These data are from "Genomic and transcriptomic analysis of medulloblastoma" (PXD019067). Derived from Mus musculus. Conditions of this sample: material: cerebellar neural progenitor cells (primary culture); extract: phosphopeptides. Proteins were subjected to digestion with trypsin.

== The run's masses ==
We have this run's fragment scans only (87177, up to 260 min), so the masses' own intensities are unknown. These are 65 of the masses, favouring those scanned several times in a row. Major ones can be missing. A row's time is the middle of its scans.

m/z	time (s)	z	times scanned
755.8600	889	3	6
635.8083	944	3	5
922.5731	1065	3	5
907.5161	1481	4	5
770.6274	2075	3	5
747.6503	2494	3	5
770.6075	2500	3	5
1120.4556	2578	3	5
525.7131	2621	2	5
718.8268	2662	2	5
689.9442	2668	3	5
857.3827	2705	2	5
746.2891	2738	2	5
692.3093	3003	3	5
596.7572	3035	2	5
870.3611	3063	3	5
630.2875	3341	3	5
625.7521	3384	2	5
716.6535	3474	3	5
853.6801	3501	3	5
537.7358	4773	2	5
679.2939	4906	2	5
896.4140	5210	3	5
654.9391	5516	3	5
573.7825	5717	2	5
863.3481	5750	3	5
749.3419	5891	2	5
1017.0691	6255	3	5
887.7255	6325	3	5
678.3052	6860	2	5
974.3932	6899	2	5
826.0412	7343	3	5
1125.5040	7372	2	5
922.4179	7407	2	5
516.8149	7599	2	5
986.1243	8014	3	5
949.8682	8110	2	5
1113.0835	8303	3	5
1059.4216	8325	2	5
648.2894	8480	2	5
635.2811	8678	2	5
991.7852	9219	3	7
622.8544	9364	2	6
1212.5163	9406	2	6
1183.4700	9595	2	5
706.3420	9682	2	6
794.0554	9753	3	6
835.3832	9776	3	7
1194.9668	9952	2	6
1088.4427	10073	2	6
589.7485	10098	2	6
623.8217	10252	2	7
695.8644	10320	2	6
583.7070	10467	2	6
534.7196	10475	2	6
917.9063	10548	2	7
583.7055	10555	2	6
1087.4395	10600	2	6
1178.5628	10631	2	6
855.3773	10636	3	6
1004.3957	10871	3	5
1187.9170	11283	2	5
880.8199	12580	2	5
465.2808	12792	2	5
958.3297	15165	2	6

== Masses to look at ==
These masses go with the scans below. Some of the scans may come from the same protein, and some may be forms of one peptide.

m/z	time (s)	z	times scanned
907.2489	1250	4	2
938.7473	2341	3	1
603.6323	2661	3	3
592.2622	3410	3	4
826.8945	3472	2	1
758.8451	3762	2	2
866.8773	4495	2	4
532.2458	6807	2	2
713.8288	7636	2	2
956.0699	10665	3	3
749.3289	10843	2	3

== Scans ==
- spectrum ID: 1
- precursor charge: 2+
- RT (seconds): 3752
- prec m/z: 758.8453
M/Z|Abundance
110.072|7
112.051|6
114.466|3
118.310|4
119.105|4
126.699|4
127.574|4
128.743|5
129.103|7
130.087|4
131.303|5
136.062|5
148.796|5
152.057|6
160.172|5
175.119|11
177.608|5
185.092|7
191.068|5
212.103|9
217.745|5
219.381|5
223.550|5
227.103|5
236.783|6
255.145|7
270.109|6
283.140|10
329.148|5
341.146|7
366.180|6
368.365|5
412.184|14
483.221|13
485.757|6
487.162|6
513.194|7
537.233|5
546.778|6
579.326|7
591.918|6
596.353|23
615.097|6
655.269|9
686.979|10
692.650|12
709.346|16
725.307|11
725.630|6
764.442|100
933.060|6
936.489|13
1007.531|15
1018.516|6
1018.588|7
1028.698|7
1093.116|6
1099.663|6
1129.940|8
Suggested sequence: AAS[Phospho]AEAGDPAPPGAVR (confidence 90%)
Protein: FRAT3 (Peg12, Q9WVA7)
Interpreted peaks:
* 175.119 = y(1)+
* 596.353 = y(6)+
* 764.442 = y(8)+
* 936.489 = y(10)+
* 1007.531 = y(11)+
* 579.326 = y(6)-NH3+
* 212.103 = b(3)-H3PO4+
* 283.140 = b(4)-H3PO4+
* 412.184 = b(5)-H3PO4+
* 483.221 = b(6)-H3PO4+
* 655.269 = b(8)-H3PO4+
* 270.109 = GDP internal
* 329.148 = AEAG internal
* 341.146 = AGDP internal

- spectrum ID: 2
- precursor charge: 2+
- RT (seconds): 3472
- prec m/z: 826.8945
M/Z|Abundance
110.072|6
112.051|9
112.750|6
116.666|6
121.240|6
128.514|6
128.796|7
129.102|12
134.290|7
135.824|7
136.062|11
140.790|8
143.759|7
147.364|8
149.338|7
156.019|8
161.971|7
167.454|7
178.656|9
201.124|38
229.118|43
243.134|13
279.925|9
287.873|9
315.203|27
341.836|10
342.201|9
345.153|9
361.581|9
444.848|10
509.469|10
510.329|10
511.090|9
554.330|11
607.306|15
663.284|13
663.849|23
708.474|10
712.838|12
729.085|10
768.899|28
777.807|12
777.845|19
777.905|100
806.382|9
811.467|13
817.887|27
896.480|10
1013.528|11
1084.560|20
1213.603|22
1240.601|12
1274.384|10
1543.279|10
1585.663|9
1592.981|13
Suggested sequence: EVIEASDKEGLS[Phospho]PAK (confidence 98%)
Protein: Serine/threonine-protein kinase PRP4 homolog (Prp4k, Q61136)
Interpreted peaks:
* 315.203 = y(3)+
* 712.838 = y(13)++
* 229.118 = b(2)+
* 342.201 = b(3)+
* 129.102 = y(1)-H2O+
* 554.330 = y(6)-H3PO4+
* 811.467 = y(8)-H3PO4+
* 1013.528 = y(10)-H3PO4+
* 1084.560 = y(11)-H3PO4+
* 1213.603 = y(12)-H3PO4+
* 607.306 = y(12)-H3PO4++
* 663.849 = y(13)-H3PO4++
* 1240.601 = b(12)-H3PO4+
* 201.124 = a(2)+
* 777.905 = precursor-H3PO4++
* 817.887 = precursor-H2O++
* 243.134 = IE internal

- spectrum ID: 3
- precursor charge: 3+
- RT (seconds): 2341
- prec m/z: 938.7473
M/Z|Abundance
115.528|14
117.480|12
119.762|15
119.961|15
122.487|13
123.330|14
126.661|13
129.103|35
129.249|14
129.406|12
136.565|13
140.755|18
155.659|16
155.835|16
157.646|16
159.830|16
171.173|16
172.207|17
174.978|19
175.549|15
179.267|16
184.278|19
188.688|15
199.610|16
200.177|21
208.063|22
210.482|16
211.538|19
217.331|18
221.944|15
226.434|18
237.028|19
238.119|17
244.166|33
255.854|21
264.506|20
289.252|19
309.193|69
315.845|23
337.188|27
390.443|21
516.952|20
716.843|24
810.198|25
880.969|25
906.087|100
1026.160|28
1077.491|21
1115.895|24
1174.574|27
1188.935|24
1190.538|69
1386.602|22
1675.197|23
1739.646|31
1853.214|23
Suggested sequence: AS[Phospho]PVPEDHAEAAGAEQGGESTEGNAKPK (confidence 60%)
Protein: Opioid growth factor receptor-like protein 1 (Ogfrl1, Q8VE52), if the peptide is right
Interpreted peaks:
* 244.166 = y(2)+
* 1174.574 = y(12)+
* 1077.491 = y(22)++
* 1190.538 = y(24)++
* 129.103 = y(1)-H2O+
* 238.119 = b(3)-H3PO4+
* 337.188 = b(4)-H3PO4+
* 906.087 = precursor-H3PO4+++

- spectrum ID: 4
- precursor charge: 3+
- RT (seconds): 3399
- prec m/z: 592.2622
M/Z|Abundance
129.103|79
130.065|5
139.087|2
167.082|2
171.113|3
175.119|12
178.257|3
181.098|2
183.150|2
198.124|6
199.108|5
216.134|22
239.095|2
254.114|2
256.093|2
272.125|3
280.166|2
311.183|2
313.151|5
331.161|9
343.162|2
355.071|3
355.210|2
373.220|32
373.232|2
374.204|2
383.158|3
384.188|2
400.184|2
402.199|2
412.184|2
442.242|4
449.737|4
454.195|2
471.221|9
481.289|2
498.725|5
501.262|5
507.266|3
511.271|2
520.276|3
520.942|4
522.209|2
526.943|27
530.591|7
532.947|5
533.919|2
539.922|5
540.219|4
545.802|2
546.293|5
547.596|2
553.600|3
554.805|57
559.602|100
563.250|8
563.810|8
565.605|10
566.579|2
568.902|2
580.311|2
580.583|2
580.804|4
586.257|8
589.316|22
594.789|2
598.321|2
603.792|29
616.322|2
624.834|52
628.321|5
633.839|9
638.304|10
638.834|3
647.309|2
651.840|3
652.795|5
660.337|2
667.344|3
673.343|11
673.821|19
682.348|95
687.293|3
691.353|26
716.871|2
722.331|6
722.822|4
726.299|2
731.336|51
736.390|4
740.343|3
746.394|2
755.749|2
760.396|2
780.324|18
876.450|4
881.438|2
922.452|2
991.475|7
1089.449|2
Suggested sequence: SKDAS[Phospho]PINRWS[Phospho]PTR (confidence 99%)
Protein: Serine/threonine-protein kinase PRP4 homolog (Prp4k, Q61136)
Interpreted peaks:
* 175.119 = y(1)+
* 373.220 = y(3)+
* 540.219 = y(4)+
* 726.299 = y(5)+
* 498.725 = y(7)++
* 603.792 = y(9)++
* 687.293 = y(10)++
* 780.324 = y(12)++
* 563.250 = y(13)+++
* 216.134 = b(2)+
* 331.161 = b(3)+
* 402.199 = b(4)+
* 355.210 = y(3)-H2O+
* 442.242 = y(4)-H3PO4+
* 522.209 = y(4)-H2O+
* 628.321 = y(5)-H3PO4+
* 449.737 = y(7)-H3PO4++
* 554.805 = y(9)-H3PO4++
* 594.789 = y(9)-H2O++
* 638.304 = y(10)-H3PO4++
* 673.821 = y(11)-H3PO4++
* 731.336 = y(12)-H3PO4++
* 198.124 = b(2)-H2O+
* 199.108 = b(2)-NH3+
* 313.151 = b(3)-H2O+
* 384.188 = b(4)-H2O+
* 471.221 = b(5)-H3PO4+
* 652.795 = b(11)-H3PO4++
* 374.204 = a(4)+
* 559.602 = precursor-H3PO4+++
* 586.257 = precursor-H2O+++
* 481.289 = PINR internal

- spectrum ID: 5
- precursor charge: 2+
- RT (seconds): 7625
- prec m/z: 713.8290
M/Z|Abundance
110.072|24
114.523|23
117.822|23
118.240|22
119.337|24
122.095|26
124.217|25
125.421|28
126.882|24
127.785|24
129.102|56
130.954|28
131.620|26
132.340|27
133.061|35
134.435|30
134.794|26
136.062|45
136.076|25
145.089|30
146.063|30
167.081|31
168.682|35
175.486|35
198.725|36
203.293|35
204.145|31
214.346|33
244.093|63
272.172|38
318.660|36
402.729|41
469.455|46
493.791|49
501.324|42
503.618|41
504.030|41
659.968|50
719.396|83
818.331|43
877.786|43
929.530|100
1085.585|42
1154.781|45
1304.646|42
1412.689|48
Suggested sequence: DQSS[Phospho]PLSAAETLK (confidence 75%) or DQS[Phospho]SPLSAAETLK (confidence 15%)
The fragments leave the site open.
Protein: Iroquois-class homeodomain protein IRX-1 (Irx1, P81068)
Interpreted peaks under the best match:
* 719.396 = y(7)+
* 929.530 = y(9)+
* 244.093 = b(2)+
* 129.102 = y(1)-H2O+
* 1085.585 = y(11)-H3PO4+

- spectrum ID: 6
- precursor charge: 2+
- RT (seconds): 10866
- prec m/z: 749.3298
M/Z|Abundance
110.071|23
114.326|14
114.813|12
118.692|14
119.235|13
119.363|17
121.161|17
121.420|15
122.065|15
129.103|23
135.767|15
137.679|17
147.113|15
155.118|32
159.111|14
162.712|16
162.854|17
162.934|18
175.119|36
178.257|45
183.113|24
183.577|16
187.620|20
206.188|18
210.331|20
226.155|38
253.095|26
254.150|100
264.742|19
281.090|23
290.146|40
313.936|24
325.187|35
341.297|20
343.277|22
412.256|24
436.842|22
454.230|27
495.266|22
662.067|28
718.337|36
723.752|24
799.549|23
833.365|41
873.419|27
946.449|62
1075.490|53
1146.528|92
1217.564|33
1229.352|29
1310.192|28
Suggested sequence: S[Phospho]IAAELDELADDR (confidence 99%)
Protein: Syntaxin-16 (Stx16, Q8BVI5)
Interpreted peaks:
* 175.119 = y(1)+
* 290.146 = y(2)+
* 718.337 = y(6)+
* 833.365 = y(7)+
* 946.449 = y(8)+
* 1075.490 = y(9)+
* 1146.528 = y(10)+
* 1217.564 = y(11)+
* 281.090 = b(2)+
* 183.113 = b(2)-H3PO4+
* 254.150 = b(3)-H3PO4+
* 325.187 = b(4)-H3PO4+
* 454.230 = b(5)-H3PO4+
* 253.095 = a(2)+

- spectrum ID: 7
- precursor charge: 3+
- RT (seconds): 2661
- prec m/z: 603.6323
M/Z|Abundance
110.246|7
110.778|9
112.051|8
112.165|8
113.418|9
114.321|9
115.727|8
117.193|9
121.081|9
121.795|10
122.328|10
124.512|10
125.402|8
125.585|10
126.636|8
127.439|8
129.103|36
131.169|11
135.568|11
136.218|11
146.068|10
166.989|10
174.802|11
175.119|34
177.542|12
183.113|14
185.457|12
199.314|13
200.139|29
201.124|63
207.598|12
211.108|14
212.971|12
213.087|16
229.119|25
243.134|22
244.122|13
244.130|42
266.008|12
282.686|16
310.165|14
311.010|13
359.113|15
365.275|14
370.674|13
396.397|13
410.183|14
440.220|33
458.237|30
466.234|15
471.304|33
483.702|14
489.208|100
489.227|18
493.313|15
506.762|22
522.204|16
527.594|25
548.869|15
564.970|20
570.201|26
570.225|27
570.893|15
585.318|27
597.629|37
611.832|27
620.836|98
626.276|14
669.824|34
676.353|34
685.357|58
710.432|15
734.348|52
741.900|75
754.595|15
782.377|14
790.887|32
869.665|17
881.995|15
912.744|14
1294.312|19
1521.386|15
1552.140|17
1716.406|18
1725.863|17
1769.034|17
Compared with scan 2, this peptide measures about 156.10 Da heavier. Recurring here: scan 2's b(2)+. Moved by the same mass, divided by the ion's charge: scan 2's y(3)+ to 471.304 (y(4)+ here), y(13)++ to 790.887 (y(14)++ here).
Suggested sequence: EVIEASDKEGLS[Phospho]PAKR (confidence 90%)
Protein: Serine/threonine-protein kinase PRP4 homolog (Prp4k, Q61136)
Interpreted peaks:
* 175.119 = y(1)+
* 471.304 = y(4)+
* 669.824 = y(12)++
* 734.348 = y(13)++
* 790.887 = y(14)++
* 527.594 = y(14)+++
* 229.119 = b(2)+
* 710.432 = y(7)-H3PO4+
* 585.318 = y(11)-H3PO4++
* 620.836 = y(12)-H3PO4++
* 685.357 = y(13)-H3PO4++
* 741.900 = y(14)-H3PO4++
* 782.377 = y(14)-NH3++
* 211.108 = b(2)-H2O+
* 201.124 = a(2)+
* 597.629 = precursor-H2O+++

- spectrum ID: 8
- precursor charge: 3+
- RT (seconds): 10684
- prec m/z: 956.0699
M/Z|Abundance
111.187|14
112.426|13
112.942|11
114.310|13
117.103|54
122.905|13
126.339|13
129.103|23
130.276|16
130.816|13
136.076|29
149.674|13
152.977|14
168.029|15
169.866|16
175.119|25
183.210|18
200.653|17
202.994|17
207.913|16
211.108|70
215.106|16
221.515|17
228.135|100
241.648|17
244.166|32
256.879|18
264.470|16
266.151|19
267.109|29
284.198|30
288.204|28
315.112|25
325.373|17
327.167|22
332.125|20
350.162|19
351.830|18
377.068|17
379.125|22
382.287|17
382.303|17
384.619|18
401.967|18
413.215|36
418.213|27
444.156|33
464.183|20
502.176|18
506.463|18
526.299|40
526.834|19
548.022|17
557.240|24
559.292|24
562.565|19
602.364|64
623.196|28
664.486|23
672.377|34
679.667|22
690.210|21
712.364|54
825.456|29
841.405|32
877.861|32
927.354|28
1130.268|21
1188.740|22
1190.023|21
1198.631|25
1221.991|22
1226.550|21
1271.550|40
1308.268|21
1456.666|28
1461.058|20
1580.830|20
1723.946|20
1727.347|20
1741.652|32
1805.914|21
Suggested sequence: VQSGMGLILQGYES[Phospho]GS[Phospho]EEEGEIHEK (confidence 45%) or VQSGMGLILQGY[Phospho]ESGS[Phospho]EEEGEIHEK (confidence 20%) or VQSGMGLILQGY[Phospho]ES[Phospho]GSEEEGEIHEK (confidence 15%)
The fragments leave the site open.
Protein: Serine/threonine-protein kinase PRP4 homolog (Prp4k, Q61136)
Interpreted peaks under the best match:
* 413.215 = y(3)+
* 526.299 = y(4)+
* 712.364 = y(6)+
* 841.405 = y(7)+
* 228.135 = b(2)+
* 129.103 = y(1)-H2O+
* 1741.652 = y(15)-H3PO4+
* 211.108 = b(2)-NH3+
* 136.076 = immonium Y

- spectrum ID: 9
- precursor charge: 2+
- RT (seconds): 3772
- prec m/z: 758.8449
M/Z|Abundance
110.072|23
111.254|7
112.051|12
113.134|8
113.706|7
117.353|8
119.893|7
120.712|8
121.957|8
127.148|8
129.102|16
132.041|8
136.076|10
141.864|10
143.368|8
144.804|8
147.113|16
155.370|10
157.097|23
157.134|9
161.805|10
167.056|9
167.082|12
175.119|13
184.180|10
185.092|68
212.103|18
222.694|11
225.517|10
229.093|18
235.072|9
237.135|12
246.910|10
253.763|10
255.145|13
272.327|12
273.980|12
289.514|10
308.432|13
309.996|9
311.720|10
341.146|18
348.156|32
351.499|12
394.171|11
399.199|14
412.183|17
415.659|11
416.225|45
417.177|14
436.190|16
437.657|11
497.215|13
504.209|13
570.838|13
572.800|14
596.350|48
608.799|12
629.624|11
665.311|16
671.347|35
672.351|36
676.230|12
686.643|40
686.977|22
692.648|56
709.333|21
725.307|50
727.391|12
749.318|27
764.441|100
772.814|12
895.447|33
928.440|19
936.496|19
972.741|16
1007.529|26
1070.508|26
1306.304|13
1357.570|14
The same precursor as scan 1 and at about the same time. Recurring here: scan 1's y(1)+, y(6)+, y(8)+, y(10)+ and y(11)+.
Suggested sequence: AAS[Phospho]AEAGDPAPPGAVR (confidence 90%)
Protein: FRAT3 (Peg12, Q9WVA7)
Interpreted peaks:
* 175.119 = y(1)+
* 596.350 = y(6)+
* 764.441 = y(8)+
* 936.496 = y(10)+
* 1007.529 = y(11)+
* 1357.570 = y(14)-NH3+
* 212.103 = b(3)-H3PO4+
* 412.183 = b(5)-H3PO4+

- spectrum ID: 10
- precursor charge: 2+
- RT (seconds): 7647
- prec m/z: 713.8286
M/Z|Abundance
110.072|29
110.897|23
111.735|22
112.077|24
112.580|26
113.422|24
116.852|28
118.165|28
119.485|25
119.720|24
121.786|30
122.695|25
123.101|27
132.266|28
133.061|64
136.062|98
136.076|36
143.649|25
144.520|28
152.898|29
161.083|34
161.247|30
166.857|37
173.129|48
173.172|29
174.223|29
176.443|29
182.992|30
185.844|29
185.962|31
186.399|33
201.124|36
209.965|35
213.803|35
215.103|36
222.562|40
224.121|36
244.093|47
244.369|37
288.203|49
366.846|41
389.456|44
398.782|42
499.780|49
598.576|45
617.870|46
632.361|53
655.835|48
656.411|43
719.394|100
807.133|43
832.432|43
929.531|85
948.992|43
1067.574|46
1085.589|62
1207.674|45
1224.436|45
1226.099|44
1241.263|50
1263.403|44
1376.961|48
Suggested sequence: DQSS[Phospho]PLSAAETLK (confidence 85%)
Protein: Iroquois-class homeodomain protein IRX-1 (Irx1, P81068)
Interpreted peaks:
* 632.361 = y(6)+
* 719.394 = y(7)+
* 929.531 = y(9)+
* 244.093 = b(2)+
* 499.780 = y(10)-H3PO4++
* 1085.589 = y(11)-H3PO4+

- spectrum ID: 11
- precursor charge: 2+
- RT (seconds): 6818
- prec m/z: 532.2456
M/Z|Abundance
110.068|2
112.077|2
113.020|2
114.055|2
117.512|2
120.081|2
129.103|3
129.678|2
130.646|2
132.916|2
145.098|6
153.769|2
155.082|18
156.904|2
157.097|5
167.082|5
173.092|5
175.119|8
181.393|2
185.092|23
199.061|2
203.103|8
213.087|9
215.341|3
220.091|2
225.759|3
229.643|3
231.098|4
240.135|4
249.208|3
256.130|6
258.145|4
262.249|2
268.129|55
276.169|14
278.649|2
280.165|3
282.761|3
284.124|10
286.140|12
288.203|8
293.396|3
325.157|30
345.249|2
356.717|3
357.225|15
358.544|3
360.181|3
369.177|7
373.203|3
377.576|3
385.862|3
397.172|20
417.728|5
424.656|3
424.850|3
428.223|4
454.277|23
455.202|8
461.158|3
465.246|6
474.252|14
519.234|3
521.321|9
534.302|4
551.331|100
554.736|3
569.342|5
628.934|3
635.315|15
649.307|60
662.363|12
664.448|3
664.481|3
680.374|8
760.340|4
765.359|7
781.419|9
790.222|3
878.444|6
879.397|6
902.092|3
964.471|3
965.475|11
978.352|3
Suggested sequence: [Acetyl]-AATEPPS[Phospho]LR (confidence 99%)
Protein: Serine/threonine-protein kinase PRP4 homolog (Prp4k, Q61136)
Interpreted peaks:
* 175.119 = y(1)+
* 288.203 = y(2)+
* 455.202 = y(3)+
* 649.307 = y(5)+
* 325.157 = y(5)++
* 879.397 = y(7)+
* 114.055 = b(1)+
* 185.092 = b(2)+
* 286.140 = b(3)+
* 357.225 = y(3)-H3PO4+
* 454.277 = y(4)-H3PO4+
* 551.331 = y(5)-H3PO4+
* 276.169 = y(5)-H3PO4++
* 680.374 = y(6)-H3PO4+
* 760.340 = y(6)-H2O+
* 781.419 = y(7)-H3PO4+
* 167.082 = b(2)-H2O+
* 268.129 = b(3)-H2O+
* 397.172 = b(4)-H2O+
* 157.097 = a(2)+
* 258.145 = a(3)+
* 145.098 = AT-CO internal
* 155.082 = AT-H2O internal
* 173.092 = AT internal
* 203.103 = TE-CO internal
* 213.087 = TE-H2O internal
* 231.098 = TE internal

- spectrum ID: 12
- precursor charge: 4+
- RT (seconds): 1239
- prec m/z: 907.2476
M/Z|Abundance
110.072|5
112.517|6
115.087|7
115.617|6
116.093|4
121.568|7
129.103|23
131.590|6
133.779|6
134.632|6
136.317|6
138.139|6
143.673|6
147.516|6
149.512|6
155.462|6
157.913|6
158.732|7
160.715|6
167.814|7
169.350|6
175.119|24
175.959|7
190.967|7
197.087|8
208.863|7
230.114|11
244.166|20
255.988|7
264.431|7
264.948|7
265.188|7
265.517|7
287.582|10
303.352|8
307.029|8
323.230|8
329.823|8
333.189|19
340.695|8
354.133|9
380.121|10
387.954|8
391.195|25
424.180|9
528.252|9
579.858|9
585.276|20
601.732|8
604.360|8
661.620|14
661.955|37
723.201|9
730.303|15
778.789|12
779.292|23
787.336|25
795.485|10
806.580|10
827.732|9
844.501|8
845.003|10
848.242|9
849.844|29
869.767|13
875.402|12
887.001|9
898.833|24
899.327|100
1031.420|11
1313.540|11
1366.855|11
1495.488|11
Suggested sequence: not identified

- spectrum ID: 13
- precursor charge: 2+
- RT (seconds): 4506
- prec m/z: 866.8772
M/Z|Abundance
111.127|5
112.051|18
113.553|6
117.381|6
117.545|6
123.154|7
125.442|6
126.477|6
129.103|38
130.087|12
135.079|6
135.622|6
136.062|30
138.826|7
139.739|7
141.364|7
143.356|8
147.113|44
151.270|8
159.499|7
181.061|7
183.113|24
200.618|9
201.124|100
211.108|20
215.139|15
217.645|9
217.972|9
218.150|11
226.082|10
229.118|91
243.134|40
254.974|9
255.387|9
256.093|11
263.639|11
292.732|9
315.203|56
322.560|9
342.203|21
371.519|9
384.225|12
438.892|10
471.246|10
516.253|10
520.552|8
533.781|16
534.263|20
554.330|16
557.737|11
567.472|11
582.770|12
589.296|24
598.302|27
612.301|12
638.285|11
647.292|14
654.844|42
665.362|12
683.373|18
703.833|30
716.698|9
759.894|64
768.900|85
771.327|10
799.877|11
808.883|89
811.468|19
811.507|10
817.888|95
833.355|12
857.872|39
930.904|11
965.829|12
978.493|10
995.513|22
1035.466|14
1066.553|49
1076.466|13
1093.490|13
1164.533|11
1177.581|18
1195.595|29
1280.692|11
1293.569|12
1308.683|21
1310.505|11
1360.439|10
Against scan 2, the neutral mass is about 79.97 Da heavier. Recurring here: scan 2's b(2)+, b(3)+ and y(3)+.
Suggested sequence: EVIEAS[Phospho]DKEGLS[Phospho]PAK (confidence 99%)
Protein: Serine/threonine-protein kinase PRP4 homolog (Prp4k, Q61136)
Interpreted peaks:
* 147.113 = y(1)+
* 218.150 = y(2)+
* 315.203 = y(3)+
* 229.118 = b(2)+
* 342.203 = b(3)+
* 471.246 = b(4)+
* 129.103 = y(1)-H2O+
* 130.087 = y(1)-NH3+
* 384.225 = y(4)-H3PO4+
* 554.330 = y(6)-H3PO4+
* 683.373 = y(7)-H3PO4+
* 811.468 = y(8)-H3PO4+
* 1093.490 = y(10)-H3PO4+
* 1164.533 = y(11)-H3PO4+
* 582.770 = y(11)-H3PO4++
* 1293.569 = y(12)-H3PO4+
* 647.292 = y(12)-H3PO4++
* 703.833 = y(13)-H3PO4++
* 211.108 = b(2)-H2O+
* 201.124 = a(2)+
* 817.888 = precursor-H3PO4++
* 857.872 = precursor-H2O++

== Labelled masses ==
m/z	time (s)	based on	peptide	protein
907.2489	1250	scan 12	no label	-
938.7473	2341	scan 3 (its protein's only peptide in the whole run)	AS[Phospho]PVPEDHAEAAGAEQGGESTEGNAKPK (uncertain)	Ogfrl1, if the peptide is right (rests on one peptide)
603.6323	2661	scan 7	EVIEASDKEGLS[Phospho]PAKR	Prp4k
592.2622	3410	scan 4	SKDAS[Phospho]PINRWS[Phospho]PTR	Prp4k
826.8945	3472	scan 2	EVIEASDKEGLS[Phospho]PAK	Prp4k
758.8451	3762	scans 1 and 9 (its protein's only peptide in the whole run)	AAS[Phospho]AEAGDPAPPGAVR	Peg12 (rests on one peptide)
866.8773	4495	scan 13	EVIEAS[Phospho]DKEGLS[Phospho]PAK	Prp4k
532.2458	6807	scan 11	[Acetyl]-AATEPPS[Phospho]LR	Prp4k
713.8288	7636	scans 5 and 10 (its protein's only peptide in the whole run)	DQSS[Phospho]PLSAAETLK	Irx1 (rests on one peptide)
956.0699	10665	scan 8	VQSGMGLILQGYES[Phospho]GS[Phospho]EEEGEIHEK (site uncertain)	Prp4k
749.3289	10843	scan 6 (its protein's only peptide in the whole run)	S[Phospho]IAAELDELADDR	Stx16 (rests on one peptide)

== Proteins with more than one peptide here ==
- Scans 2, 4, 7, 8, 11 and 13: 5 peptides of Serine/threonine-protein kinase PRP4 homolog (Prp4k, Q61136). These scans cover residues 2-10, 83-98, 130-154 and 427-440 of its 1007 residues.